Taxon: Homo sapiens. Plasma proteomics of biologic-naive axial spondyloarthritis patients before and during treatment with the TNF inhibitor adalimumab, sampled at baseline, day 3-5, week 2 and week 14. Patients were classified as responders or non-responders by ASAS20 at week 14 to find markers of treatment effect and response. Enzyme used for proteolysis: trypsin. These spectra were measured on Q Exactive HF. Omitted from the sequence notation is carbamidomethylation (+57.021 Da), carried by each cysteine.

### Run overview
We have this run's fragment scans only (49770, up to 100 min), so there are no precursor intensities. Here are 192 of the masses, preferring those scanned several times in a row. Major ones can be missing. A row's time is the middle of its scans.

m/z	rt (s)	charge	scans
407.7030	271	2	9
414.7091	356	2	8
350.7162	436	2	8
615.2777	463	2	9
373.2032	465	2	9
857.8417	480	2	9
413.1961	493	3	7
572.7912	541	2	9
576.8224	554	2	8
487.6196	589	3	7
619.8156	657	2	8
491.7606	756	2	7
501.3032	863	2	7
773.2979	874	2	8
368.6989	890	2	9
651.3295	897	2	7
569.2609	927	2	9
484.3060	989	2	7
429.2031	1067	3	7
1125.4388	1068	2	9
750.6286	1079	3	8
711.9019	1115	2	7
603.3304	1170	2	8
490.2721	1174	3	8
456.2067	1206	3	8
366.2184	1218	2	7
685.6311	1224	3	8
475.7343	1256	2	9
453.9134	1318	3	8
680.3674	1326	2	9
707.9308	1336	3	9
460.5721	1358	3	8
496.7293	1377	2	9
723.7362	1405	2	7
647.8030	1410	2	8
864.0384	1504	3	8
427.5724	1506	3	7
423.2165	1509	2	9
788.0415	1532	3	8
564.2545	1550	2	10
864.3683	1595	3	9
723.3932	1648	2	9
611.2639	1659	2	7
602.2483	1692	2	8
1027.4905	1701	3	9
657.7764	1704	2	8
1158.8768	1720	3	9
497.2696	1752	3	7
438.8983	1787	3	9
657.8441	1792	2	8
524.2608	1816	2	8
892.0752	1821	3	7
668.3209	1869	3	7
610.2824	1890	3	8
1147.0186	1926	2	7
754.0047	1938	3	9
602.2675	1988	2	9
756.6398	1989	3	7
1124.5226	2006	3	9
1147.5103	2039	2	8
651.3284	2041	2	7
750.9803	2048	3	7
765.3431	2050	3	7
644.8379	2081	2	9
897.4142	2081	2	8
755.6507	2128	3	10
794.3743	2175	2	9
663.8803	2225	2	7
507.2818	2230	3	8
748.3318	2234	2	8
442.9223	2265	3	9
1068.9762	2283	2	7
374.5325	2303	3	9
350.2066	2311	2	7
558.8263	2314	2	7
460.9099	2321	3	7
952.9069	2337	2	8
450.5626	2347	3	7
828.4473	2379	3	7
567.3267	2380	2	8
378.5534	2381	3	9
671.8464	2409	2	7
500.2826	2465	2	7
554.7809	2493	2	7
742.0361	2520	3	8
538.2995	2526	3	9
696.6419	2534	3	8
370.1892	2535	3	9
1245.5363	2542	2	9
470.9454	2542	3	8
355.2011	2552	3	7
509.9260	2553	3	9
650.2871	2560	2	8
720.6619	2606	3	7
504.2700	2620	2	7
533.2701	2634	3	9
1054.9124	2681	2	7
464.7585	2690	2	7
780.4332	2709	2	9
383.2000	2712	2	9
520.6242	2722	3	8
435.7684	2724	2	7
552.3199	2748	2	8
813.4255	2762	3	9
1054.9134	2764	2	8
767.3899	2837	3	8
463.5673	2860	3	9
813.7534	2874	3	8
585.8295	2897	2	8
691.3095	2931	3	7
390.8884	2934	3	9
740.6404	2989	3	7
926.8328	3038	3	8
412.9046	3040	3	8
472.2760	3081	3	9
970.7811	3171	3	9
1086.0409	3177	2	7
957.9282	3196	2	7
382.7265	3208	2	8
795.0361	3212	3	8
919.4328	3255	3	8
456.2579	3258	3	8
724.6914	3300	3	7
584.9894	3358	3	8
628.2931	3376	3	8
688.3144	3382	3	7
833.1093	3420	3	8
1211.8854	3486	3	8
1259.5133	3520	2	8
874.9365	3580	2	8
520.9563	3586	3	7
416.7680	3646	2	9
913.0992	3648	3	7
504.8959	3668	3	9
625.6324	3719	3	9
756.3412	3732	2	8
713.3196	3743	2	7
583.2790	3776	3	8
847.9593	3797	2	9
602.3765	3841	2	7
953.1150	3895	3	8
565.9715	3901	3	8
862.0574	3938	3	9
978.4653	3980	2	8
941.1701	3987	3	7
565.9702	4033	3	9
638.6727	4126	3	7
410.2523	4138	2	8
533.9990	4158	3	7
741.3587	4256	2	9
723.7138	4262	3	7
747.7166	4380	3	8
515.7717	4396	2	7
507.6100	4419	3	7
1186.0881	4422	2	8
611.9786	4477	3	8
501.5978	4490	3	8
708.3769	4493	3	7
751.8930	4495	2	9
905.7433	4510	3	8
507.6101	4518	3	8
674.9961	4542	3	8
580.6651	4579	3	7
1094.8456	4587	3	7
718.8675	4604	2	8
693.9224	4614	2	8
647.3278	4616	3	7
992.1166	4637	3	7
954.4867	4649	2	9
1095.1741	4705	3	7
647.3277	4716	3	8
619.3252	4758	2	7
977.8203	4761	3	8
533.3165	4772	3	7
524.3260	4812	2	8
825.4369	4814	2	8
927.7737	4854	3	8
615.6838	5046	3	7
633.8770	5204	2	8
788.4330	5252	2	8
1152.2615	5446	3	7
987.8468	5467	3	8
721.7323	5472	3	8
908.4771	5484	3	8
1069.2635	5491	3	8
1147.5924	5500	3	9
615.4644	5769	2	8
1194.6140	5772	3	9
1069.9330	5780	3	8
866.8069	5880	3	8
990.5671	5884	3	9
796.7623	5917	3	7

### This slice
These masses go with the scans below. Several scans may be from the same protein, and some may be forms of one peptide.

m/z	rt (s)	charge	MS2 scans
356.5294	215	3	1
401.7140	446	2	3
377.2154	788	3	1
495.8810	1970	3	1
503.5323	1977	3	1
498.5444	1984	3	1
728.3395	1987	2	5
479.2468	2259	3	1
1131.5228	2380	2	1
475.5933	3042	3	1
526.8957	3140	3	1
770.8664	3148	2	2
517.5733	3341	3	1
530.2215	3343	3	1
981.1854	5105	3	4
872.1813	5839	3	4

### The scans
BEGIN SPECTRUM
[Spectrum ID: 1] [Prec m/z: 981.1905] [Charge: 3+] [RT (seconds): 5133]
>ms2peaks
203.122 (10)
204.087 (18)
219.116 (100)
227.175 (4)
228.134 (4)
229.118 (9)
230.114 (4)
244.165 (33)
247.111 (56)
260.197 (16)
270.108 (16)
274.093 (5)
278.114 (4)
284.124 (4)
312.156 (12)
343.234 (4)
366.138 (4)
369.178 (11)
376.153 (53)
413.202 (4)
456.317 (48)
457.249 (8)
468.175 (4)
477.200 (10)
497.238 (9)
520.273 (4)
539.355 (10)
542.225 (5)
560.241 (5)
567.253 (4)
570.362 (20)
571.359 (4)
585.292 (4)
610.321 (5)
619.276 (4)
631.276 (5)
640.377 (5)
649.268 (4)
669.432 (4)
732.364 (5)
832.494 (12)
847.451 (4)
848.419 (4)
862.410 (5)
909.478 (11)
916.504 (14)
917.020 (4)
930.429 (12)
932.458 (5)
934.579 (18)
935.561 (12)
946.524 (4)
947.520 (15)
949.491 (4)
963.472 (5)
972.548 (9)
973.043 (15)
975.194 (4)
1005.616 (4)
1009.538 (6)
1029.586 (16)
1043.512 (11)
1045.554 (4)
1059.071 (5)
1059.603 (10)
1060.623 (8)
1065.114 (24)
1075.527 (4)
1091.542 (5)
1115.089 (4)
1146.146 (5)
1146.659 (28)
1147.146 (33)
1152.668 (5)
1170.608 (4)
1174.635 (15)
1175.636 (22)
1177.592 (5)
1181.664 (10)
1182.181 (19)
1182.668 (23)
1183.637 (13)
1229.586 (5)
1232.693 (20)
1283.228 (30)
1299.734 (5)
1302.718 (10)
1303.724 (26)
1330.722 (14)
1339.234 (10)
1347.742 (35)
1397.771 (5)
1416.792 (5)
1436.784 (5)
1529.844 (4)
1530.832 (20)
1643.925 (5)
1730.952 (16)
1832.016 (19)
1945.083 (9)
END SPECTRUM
Call: M(+15.99)VETTAYALLTSLNLKDIN(+0.98)YVNPVIK via the M+1 peak (0.90)
Source protein: Complement C5 (C5, P01031)
What each peak is: a2 = 219.116, b2 = 247.111, b3 = 376.153, y4 = 456.317, y24++ = 1347.742, y23++ = 1283.228, y20++ = 1146.659, y11 = 1303.724, y19++ = 1065.114, y10 = 1175.636, y13 = 1530.832, y22++ = 1232.693, y5 = 570.362, y16 = 1832.016, y21++ = 1182.181, y2 = 260.197, y18++ = 1029.586, y15 = 1730.952, y8 = 947.520, y17++ = 973.043, y16++ = 916.504, b3-CH4SO = 312.156, y7 = 832.494, b4 = 477.200, y24-NH3++ = 1339.234, y17 = 1945.083, int VE = 229.118, y9 = 1060.623, b5-H2O = 560.241, y12 = 1416.792, y14 = 1643.925, b10-H2O = 1091.542, b6-H2O = 631.276, b21-NH3++ = 1177.592, b17-NH3++ = 932.458, precursor-NH3+++ = 975.194, b4-CH4SO = 413.202, b10-CH4SO = 1045.554, int LL = 227.175, b6-CH4SO = 585.292, y6 = 669.432, int LN = 228.134

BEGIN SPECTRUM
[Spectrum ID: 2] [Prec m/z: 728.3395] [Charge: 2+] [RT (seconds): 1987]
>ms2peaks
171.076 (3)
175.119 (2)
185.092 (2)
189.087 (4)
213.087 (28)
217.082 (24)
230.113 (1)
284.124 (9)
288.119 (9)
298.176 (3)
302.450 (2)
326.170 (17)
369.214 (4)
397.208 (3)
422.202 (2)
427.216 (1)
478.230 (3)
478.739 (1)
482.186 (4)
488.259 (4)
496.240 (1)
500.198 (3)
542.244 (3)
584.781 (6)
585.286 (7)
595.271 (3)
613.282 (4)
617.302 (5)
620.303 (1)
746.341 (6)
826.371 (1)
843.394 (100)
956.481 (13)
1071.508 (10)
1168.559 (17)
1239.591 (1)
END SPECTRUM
Call: TDAPDLPEENQAR (0.99)
Source protein: Complement C5 (C5, P01031)
What each peak is: y7 = 843.394, int PD = 213.087, b2 = 217.082, y10 = 1168.559, int PDL = 326.170, y8 = 956.481, y9 = 1071.508, b3 = 288.119, int DAP = 284.124, a6 = 585.286, y10++ = 584.781, y6 = 746.341, y5 = 617.302, b6 = 613.282, y4 = 488.259, b5-H2O = 482.186, a2 = 189.087, b5 = 500.198, b6-H2O = 595.271, int APDL = 397.208, y1 = 175.119, y7++ = 422.202, int PD-CO = 185.092, y7-NH3 = 826.371, y8++ = 478.739, y11++ = 620.303, y11 = 1239.591

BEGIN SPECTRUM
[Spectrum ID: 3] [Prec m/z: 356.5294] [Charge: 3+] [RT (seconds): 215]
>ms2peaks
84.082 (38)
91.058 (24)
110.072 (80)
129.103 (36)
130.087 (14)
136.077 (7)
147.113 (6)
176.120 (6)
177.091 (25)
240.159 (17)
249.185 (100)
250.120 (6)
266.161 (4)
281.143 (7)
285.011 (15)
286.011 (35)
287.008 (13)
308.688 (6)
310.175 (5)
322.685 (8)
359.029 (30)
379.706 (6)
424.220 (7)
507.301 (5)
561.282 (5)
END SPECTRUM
Call: HKGALHNYK (0.99)
Source protein: Complement C5 (C5, P01031)
What each peak is: imm(H) = 110.072, imm(K-NH3) = 84.082, y1-H2O = 129.103, y1-NH3 = 130.087, b6++ = 322.685, imm(Y) = 136.077, y3 = 424.220, y4++ = 281.143, y1 = 147.113, b7++ = 379.706, b5 = 507.301, y2 = 310.175, y4 = 561.282, b2 = 266.161

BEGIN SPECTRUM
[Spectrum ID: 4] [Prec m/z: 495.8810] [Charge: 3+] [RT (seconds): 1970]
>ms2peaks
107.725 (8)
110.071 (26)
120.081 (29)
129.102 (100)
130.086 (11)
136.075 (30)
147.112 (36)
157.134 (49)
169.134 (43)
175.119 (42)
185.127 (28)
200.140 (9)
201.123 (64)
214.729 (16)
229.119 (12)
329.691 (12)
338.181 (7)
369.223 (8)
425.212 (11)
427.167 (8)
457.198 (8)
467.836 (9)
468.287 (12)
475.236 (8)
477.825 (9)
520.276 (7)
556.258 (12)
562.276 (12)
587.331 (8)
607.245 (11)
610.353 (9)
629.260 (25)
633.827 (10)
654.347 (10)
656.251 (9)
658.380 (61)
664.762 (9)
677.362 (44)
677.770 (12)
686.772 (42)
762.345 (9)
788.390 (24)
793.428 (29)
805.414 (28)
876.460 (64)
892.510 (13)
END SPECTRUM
Call: IDTQDIEASHYR + a calcium ion in place of two protons (+37.947 Da) (site open) (0.90)
Source protein: Complement C5 (C5, P01031)
What each peak is: a2 = 201.123, y1 = 175.119, y11++ = 686.772, imm(Y) = 136.075, imm(H) = 110.071, y10++ = 629.260, b2 = 229.119, y11-H2O++ = 677.770, y4 = 562.276, b11++ = 656.251, y6 = 762.345, y3 = 475.236, y2 = 338.181

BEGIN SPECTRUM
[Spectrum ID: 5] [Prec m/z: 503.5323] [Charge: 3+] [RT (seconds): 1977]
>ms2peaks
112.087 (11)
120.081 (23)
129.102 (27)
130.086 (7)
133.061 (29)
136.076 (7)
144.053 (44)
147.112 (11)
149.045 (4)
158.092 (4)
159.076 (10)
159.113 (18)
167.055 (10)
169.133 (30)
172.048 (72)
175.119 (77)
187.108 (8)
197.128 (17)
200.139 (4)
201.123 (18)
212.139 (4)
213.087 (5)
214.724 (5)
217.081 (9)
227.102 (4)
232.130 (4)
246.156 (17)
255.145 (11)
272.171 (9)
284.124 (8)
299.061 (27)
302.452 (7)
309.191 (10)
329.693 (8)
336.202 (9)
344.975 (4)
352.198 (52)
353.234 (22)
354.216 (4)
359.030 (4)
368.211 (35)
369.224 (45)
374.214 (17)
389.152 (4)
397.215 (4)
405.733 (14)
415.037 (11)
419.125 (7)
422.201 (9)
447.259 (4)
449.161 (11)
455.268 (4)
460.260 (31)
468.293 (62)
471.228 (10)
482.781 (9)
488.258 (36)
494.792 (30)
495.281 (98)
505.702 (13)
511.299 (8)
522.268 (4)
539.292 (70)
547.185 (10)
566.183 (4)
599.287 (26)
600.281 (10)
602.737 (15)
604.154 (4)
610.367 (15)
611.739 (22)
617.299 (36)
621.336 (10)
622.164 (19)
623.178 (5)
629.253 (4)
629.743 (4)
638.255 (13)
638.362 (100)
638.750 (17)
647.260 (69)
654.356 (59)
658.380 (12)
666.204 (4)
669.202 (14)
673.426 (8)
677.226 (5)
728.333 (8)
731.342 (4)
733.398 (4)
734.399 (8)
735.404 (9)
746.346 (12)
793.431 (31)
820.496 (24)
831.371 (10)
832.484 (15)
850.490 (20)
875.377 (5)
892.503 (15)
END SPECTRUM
Compared with scan 2, this peptide measures about 52.91 Da heavier. Recurring here: that scan's b2, y1, y4, y5, y6 and y7++. Moved by the same mass: that scan's b6 to 666.204.
Call: TDAPDLPEENQAR plus an iron(III) ion in place of three protons (+52.911 Da), site not determined (0.90)
Source protein: Complement C5 (C5, P01031)
What each peak is: y1 = 175.119, y5 = 617.299, y4 = 488.258, y5-H2O = 599.287, y3 = 374.214, y2 = 246.156, y6 = 746.346, imm(R-NH3) = 112.087, y4-NH3 = 471.228, y5-NH3 = 600.281, b2 = 217.081, y7++ = 422.201, y6-H2O = 728.333, b6 = 666.204, y1-NH3 = 158.092

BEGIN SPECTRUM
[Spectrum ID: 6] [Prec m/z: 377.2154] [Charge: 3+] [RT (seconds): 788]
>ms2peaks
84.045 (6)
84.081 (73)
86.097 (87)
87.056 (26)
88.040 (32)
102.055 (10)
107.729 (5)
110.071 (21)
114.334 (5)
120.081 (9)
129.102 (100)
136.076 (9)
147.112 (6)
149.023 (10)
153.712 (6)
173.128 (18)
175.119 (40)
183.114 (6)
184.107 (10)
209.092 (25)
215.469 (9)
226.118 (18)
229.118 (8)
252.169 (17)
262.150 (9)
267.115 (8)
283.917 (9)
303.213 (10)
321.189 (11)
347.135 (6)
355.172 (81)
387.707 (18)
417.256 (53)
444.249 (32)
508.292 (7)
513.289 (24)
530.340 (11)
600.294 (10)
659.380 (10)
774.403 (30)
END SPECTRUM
Call: NKLDELNKR (0.99)
Source protein: Autotaxin (ENPP2, Q13822)
What each peak is: imm(L/I) = 86.097, imm(K-NH3) = 84.081, y3 = 417.256, y1 = 175.119, imm(D) = 88.040, y7++ = 444.249, y6 = 774.403, a1 = 87.056, b2-NH3 = 226.118, y6++ = 387.707, y5-H2O++ = 321.189, y4 = 530.340, y5 = 659.380, b5 = 600.294, imm(E) = 102.055, y2 = 303.213, int LD = 229.118, y8++ = 508.292, imm(E-H2O) = 84.045

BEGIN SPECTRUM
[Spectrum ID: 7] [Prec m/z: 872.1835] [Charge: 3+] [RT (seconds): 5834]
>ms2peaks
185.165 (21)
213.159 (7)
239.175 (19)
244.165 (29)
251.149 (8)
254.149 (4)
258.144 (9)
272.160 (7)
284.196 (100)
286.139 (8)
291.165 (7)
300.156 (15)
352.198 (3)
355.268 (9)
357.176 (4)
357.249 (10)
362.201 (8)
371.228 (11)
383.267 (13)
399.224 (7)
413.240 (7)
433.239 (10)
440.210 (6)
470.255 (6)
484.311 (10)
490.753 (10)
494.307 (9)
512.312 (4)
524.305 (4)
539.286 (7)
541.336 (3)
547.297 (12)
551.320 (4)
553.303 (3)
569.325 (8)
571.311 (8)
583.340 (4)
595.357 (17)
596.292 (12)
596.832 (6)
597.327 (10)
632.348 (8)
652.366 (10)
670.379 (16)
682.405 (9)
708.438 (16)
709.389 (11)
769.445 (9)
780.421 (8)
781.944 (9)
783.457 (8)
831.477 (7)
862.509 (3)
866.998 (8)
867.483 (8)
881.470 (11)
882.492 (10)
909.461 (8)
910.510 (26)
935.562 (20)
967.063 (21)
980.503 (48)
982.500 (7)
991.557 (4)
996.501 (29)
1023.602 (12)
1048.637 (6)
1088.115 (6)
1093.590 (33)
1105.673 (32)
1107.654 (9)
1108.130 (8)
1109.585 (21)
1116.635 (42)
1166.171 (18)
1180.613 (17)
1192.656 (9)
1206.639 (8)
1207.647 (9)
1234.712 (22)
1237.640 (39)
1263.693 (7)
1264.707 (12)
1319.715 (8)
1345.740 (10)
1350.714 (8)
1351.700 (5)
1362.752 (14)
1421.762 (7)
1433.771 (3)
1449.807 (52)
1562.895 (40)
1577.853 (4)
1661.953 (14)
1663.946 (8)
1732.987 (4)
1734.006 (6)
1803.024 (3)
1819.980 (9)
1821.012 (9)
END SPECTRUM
Call: GLLVGEILSAVLSQEGINILTHLPK (0.90)
Source protein: Complement C5 (C5, P01031)
What each peak is: b3 = 284.196, y13 = 1449.807, y21++ = 1116.635, y14 = 1562.895, y10 = 1105.673, y2 = 244.165, y17++ = 910.510, y11 = 1234.712, int LV-CO = 185.165, y18++ = 967.063, y8 = 935.562, y22++ = 1166.171, y5 = 595.357, y6 = 708.438, int GEI = 300.156, y12 = 1362.752, y15 = 1661.953, b4 = 383.267, y19++ = 1023.602, int LSAV = 371.228, y3 = 357.249, y12-NH3 = 1345.740, a4 = 355.268, int SAV = 258.144, y14++ = 781.944, b7 = 682.405, y4 = 494.307, b6 = 569.325, y21-NH3++ = 1108.130, y16++ = 866.998, int VGE = 286.139, int LV = 213.159, y15++ = 831.477, int LVGE = 399.224, int GEIL = 413.240, int LSA = 272.160, y9 = 1048.637, y20++ = 1088.115, y16 = 1732.987, b6-H2O = 551.320, int LSA-H2O = 254.149, a6 = 541.336, y17-NH3 = 1803.024, int LTH = 352.198
Probably co-isolated: LHLETDSLALVALGALDTALYAAGSK (3+), giving b2 = 251.149, y3 = 291.165, y4 = 362.201, y5 = 433.239, y7 = 709.389, y8 = 780.421, y9 = 881.470, b8 = 909.461, b9 = 980.503, y10 = 996.501, b10 = 1093.590, y11 = 1109.585, y12 = 1180.613, b11 = 1192.656, y13 = 1237.640, b12 = 1263.693, y14 = 1350.714, y15 = 1421.762

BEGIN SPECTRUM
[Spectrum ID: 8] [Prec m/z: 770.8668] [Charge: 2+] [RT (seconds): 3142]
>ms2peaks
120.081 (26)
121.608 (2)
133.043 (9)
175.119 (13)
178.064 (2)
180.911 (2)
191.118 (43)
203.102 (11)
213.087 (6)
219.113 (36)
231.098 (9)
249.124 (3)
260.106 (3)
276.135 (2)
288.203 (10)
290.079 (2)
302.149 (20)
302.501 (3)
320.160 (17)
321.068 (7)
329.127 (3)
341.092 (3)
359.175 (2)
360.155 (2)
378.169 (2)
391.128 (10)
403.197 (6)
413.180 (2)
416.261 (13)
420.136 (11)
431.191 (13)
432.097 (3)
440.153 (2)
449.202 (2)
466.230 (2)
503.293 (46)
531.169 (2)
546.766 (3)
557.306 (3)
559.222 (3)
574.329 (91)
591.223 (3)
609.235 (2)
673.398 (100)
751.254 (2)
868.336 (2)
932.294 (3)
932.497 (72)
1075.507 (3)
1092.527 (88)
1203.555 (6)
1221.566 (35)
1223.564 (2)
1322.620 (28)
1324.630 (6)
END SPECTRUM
Call: AFTECCVVASQLR (0.99)
Source protein: Complement C5 (C5, P01031)
What each peak is: y6 = 673.398, y5 = 574.329, y9 = 1092.527, y8 = 932.497, y4 = 503.293, a2 = 191.118, b2 = 219.113, y10 = 1221.566, y11 = 1322.620, imm(F) = 120.081, b3-H2O = 302.149, b3 = 320.160, b4-H2O = 431.191, y1 = 175.119, y3 = 416.261, int TE-CO = 203.102, int CCV = 420.136, int TEC = 391.128, y2 = 288.203, int TE = 231.098, imm(C(cam)) = 133.043, int CC = 321.068, int TE-H2O = 213.087, y10-H2O = 1203.555, y9++ = 546.766, b5-H2O = 591.223, int FT = 249.124, y5-NH3 = 557.306, int CV = 260.106, y9-NH3 = 1075.507, b5 = 609.235, int EC = 290.079, int CVV = 359.175, b4 = 449.202, b6-H2O = 751.254, int FTE = 378.169, b7 = 868.336, int FTE-H2O = 360.155

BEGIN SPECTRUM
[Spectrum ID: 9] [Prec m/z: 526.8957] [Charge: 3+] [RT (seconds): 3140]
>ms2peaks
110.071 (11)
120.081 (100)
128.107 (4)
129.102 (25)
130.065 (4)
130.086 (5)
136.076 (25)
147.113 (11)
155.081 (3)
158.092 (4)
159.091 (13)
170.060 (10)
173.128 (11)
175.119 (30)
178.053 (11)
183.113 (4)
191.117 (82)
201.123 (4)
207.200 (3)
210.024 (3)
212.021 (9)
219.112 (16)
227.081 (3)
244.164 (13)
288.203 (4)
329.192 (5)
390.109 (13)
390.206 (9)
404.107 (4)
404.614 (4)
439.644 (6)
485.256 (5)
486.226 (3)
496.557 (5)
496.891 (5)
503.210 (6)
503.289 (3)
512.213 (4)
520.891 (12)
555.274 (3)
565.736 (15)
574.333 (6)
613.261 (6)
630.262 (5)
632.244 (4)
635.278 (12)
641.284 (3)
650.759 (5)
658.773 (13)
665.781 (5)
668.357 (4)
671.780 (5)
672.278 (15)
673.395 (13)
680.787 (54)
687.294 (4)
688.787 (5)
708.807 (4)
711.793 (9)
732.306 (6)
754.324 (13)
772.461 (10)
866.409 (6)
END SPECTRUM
Compared with scan 8, this peptide measures about 37.95 Da heavier. Recurring here: scan 8's b2, y1, y2, y4, y5 and y6.
Call: AFTECCVVASQLR and a calcium ion in place of two protons (+37.947 Da), position not fixed by the fragments (0.90)
Source protein: Complement C5 (C5, P01031)
What each peak is: imm(F) = 120.081, a2 = 191.117, y11++ = 680.787, y1 = 175.119, b2 = 219.112, y11-NH3++ = 672.278, y12++ = 754.324, y6 = 673.395, precursor-H2O+++ = 520.891, y7 = 772.461, y5 = 574.333, y11-H2O++ = 671.780, y10++ = 630.262, y1-NH3 = 158.092, y2 = 288.203, y4 = 503.289

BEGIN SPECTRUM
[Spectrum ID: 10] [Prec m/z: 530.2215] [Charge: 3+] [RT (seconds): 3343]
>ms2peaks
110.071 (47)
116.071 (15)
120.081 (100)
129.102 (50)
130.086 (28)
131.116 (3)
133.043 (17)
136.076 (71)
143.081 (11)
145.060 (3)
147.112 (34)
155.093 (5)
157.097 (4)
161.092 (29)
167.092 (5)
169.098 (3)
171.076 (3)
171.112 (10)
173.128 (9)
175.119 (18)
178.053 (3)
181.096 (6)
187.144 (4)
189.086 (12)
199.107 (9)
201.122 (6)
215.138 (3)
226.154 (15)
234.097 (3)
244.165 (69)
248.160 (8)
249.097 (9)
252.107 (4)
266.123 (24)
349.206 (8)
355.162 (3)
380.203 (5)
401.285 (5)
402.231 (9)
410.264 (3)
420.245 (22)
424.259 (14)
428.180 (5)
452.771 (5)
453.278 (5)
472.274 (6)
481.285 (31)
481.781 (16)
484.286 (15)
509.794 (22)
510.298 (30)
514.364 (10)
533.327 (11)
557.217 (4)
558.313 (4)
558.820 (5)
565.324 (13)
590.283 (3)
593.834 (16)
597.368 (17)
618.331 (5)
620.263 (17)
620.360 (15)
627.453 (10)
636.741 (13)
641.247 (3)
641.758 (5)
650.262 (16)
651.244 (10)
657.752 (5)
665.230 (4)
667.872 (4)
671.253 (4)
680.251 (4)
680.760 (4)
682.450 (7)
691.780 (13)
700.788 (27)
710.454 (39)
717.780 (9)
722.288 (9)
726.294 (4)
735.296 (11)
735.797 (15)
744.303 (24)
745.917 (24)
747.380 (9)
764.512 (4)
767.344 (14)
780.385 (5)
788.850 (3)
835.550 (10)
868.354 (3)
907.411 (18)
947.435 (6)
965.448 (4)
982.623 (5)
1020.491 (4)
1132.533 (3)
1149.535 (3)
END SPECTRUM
Call: none found

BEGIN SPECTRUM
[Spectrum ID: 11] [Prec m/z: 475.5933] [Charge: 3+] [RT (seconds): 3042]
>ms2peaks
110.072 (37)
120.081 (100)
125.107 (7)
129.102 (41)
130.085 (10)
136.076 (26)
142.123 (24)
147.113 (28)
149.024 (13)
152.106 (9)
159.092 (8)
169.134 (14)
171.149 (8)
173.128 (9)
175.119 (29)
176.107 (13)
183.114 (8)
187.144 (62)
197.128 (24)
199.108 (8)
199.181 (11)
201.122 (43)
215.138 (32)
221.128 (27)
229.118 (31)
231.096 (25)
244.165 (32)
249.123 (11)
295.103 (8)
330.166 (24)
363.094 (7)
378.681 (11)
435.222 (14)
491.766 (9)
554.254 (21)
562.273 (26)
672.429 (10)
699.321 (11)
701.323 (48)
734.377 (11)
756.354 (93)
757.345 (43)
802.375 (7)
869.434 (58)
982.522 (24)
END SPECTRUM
Call: LTEVLLGHNSWR (0.99)
Source protein: Platelet glycoprotein V (GP5, P40197)
What each peak is: y6 = 756.354, a2 = 187.144, y7 = 869.434, imm(H) = 110.072, b2 = 215.138, y1 = 175.119, y4 = 562.273, b2-H2O = 197.128, y8 = 982.522, int TEV = 330.166, y7++ = 435.222, y6++ = 378.681, y8++ = 491.766, imm(W) = 159.092

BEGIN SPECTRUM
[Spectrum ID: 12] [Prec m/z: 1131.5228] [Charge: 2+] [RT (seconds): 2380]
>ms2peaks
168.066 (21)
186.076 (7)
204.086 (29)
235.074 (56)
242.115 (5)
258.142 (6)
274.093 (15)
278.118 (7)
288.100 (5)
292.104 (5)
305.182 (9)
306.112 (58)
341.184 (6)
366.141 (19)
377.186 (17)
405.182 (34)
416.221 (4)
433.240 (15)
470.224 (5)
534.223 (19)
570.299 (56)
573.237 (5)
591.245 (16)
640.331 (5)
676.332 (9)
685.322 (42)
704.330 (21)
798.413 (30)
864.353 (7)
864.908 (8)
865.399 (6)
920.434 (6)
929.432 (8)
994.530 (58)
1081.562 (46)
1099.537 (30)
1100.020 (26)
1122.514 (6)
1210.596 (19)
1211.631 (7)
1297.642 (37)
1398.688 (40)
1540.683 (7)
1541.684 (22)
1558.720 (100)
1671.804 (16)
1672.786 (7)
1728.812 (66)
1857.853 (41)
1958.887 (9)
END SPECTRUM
Call: M(+15.99)SAVEGICTSESPVIDHQGTK (0.99)
Source protein: Complement C5 (C5, P01031)
What each peak is: y14 = 1558.720, y16 = 1728.812, y9 = 994.530, b3 = 306.112, b2 = 235.074, y5 = 570.299, y10 = 1081.562, y6 = 685.322, y17 = 1857.853, y13 = 1398.688, y12 = 1297.642, b4 = 405.182, y7 = 798.413, y14-NH3 = 1541.684, b7 = 704.330, y11 = 1210.596, b5 = 534.223, a4 = 377.186, y15 = 1671.804, b6 = 591.245, y4 = 433.240, y3 = 305.182, a7 = 676.332, y16++ = 864.908, y17++ = 929.432, y14-H2O = 1540.683, a3 = 278.118, b8 = 864.353, precursor-H2O++ = 1122.514, y17-H2O++ = 920.434, int SAV = 258.142, b4-CH4SO = 341.184, b3-CH4SO = 242.115, b6-H2O = 573.237, b7-CH4SO = 640.331, b5-CH4SO = 470.224, b3-H2O = 288.100, y4-NH3 = 416.221

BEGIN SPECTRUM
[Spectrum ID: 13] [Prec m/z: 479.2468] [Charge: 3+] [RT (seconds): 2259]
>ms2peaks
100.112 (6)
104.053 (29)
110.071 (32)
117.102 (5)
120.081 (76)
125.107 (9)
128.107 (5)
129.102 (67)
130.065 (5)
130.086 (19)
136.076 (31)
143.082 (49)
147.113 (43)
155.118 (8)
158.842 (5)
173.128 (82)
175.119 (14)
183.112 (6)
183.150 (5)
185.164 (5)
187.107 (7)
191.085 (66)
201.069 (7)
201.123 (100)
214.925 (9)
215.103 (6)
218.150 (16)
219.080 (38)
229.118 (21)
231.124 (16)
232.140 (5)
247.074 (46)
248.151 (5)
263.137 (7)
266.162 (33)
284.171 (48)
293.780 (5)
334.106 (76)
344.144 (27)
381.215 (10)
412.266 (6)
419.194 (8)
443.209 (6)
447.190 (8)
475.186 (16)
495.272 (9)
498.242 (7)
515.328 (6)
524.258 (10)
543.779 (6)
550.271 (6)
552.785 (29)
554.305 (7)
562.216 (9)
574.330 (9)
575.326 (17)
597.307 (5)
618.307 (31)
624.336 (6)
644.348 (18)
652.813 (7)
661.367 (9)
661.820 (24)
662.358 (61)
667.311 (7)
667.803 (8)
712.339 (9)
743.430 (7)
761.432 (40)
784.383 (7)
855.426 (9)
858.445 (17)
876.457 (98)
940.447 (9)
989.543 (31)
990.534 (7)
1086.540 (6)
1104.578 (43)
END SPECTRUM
Call: LSMDIDVSYKHK (0.99)
Source protein: Complement C5 (C5, P01031)
What each peak is: b2 = 201.123, y7 = 876.457, a2 = 173.128, int SMD = 334.106, y1-H2O = 129.102, int SM-CO = 191.085, y5 = 662.358, y2 = 284.171, int MD = 247.074, y9 = 1104.578, y1 = 147.113, y6 = 761.432, int SM = 219.080, y2-H2O = 266.162, imm(H) = 110.071, y10++ = 618.307, y8 = 989.543, imm(Y) = 136.076, imm(M) = 104.053, y9++ = 552.785, int DID = 344.144, y11++ = 661.820, int DI = 229.118, y1-NH3 = 130.086, y5-H2O = 644.348, y7-H2O = 858.445, y4 = 575.326, int MDID = 475.186, y6++ = 381.215, y8++ = 495.272, b4 = 447.190, a4 = 419.194, y6-H2O = 743.430, y11-H2O++ = 652.813, int SM-H2O = 201.069, int VS = 187.107, int DV = 215.103, y3 = 412.266, y9-H2O = 1086.540, b2-H2O = 183.112, int DIDV = 443.209, y9-H2O++ = 543.779

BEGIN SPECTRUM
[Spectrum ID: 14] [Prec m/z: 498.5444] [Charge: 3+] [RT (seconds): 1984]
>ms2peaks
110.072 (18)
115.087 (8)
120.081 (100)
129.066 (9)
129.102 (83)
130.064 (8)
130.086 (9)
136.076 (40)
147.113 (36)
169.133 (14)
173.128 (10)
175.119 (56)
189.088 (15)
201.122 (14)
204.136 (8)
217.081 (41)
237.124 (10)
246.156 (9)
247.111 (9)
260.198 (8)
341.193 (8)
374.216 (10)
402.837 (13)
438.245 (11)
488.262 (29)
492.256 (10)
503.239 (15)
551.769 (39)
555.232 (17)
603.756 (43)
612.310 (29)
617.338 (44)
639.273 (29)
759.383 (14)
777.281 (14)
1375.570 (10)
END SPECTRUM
Compared with scan 2, this peptide measures about 37.95 Da heavier. Recurring here: scan 2's b2, y1 and y4. Moved by the same mass, divided by the ion's charge: scan 2's y10++ to 603.756, y11++ to 639.273.
Call: TDAPDLPEENQAR + a calcium ion in place of two protons (+37.947 Da) (site open) (0.90)
Source protein: Complement C5 (C5, P01031)
What each peak is: y1 = 175.119, y10++ = 603.756, b2 = 217.081, y11++ = 639.273, y4 = 488.262, y9++ = 555.232, a2 = 189.088, y3 = 374.216, y2 = 246.156

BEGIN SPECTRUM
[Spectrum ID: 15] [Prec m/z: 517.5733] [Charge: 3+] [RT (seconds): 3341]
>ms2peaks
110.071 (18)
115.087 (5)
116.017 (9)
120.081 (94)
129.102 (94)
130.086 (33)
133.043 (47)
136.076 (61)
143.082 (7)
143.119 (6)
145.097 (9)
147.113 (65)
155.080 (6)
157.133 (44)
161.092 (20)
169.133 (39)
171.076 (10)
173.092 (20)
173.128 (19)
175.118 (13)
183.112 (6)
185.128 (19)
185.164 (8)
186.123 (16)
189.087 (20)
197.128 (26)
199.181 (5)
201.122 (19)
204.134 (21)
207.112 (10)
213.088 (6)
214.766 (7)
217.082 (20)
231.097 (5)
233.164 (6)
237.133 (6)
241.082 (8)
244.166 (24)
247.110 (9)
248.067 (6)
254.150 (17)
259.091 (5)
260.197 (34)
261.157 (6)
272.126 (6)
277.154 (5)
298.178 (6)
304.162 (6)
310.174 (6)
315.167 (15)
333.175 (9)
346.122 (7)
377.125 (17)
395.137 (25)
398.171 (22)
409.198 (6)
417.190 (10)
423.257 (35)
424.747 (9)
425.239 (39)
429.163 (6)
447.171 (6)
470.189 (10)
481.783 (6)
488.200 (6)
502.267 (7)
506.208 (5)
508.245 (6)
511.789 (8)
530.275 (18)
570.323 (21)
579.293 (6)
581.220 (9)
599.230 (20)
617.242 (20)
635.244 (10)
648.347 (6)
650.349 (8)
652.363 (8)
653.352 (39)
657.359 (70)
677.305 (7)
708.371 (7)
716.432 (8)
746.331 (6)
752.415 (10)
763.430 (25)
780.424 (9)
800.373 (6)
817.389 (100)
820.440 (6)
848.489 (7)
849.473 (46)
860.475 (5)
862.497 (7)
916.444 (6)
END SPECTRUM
Call: TSTSEEVCSFYLK (0.99)
Source protein: Complement C5 (C5, P01031)
What each peak is: y6 = 817.389, imm(F) = 120.081, y1-H2O = 129.102, y5 = 657.359, y1 = 147.113, imm(Y) = 136.076, imm(C(cam)) = 133.043, y3 = 423.257, y2 = 260.197, y1-NH3 = 130.086, int CSF = 395.137, int SFY = 398.171, y4 = 570.323, a2 = 161.092, b2 = 189.087, b6-H2O = 617.242, int CSF-H2O = 377.125, b6 = 635.244, b2-H2O = 171.076, int SEE = 346.122, y6-NH3 = 800.373, int TSEE = 447.171, b5-H2O = 488.200, b3-H2O = 272.126, y6++ = 409.198, b5 = 506.208, y4-NH3++ = 277.154

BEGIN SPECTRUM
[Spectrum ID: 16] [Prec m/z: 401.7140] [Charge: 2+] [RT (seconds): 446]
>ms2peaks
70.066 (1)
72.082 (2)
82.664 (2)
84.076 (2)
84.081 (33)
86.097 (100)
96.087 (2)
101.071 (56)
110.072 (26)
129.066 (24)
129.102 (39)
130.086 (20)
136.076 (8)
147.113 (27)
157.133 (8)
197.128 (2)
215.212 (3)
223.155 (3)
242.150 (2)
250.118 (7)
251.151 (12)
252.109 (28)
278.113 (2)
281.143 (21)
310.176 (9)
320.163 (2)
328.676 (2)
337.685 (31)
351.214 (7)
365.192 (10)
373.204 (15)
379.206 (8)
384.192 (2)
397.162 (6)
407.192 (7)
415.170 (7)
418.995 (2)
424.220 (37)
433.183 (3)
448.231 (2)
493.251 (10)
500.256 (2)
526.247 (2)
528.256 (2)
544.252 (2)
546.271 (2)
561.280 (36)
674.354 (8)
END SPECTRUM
Against scan 3, the neutral mass is about 265.15 Da lighter. Recurring here: that scan's y1, y2, y3, y4 and y4++. Moved by the same mass: that scan's b5 to 242.150 (b3 here).
Call: GALHNYK (0.99)
Source protein: Complement C5 (C5, P01031)
What each peak is: imm(L/I) = 86.097, a2 = 101.071, y1-H2O = 129.102, y3 = 424.220, y4 = 561.280, imm(K-NH3) = 84.081, y5++ = 337.685, int HN = 252.109, y1 = 147.113, imm(H) = 110.072, b2 = 129.066, y4++ = 281.143, y1-NH3 = 130.086, y6++ = 373.204, int LH = 251.151, int LHN = 365.192, b5 = 493.251, y2 = 310.176, imm(Y) = 136.076, b4 = 379.206, int HNY = 415.170, y3-NH3 = 407.192, int NY-CO = 250.118, a4 = 351.214, int LH-CO = 223.155, int LHNY = 528.256, b3 = 242.150, y4-NH3 = 544.252, int NY = 278.113

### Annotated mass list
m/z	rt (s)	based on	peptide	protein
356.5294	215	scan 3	HKGALHNYK	C5
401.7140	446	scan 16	GALHNYK	C5
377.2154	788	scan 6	NKLDELNKR	ENPP2
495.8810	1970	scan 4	IDTQDIEASHYR, carrying a calcium ion in place of two protons (+37.947 Da) at an undetermined site	C5
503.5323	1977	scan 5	TDAPDLPEENQAR with an iron(III) ion in place of three protons (+52.911 Da) (unlocalised)	C5
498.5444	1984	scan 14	TDAPDLPEENQAR, carrying a calcium ion in place of two protons (+37.947 Da) at an undetermined site	C5
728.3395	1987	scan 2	TDAPDLPEENQAR	C5
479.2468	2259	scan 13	LSMDIDVSYKHK	C5
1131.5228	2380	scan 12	M(+15.99)SAVEGICTSESPVIDHQGTK	C5
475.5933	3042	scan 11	LTEVLLGHNSWR	GP5
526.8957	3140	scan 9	AFTECCVVASQLR and a calcium ion in place of two protons (+37.947 Da), position not fixed by the fragments	C5
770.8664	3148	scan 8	AFTECCVVASQLR	C5
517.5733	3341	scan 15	TSTSEEVCSFYLK	C5
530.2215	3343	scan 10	unknown	-
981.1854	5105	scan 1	M(+15.99)VETTAYALLTSLNLKDIN(+0.98)YVNPVIK via the M+1 peak	C5
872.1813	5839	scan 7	GLLVGEILSAVLSQEGINILTHLPK	C5

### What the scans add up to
- Scans 1, 2, 3, 4, 5, 7, 8, 9, 12, 13, 14, 15 and 16: 10 peptides of Complement C5 (C5, P01031). These scans cover residues 437-449, 727-739, 859-879, 981-1005, 1247-1272, 1309-1327 and 1368-1392 of its 1676 residues.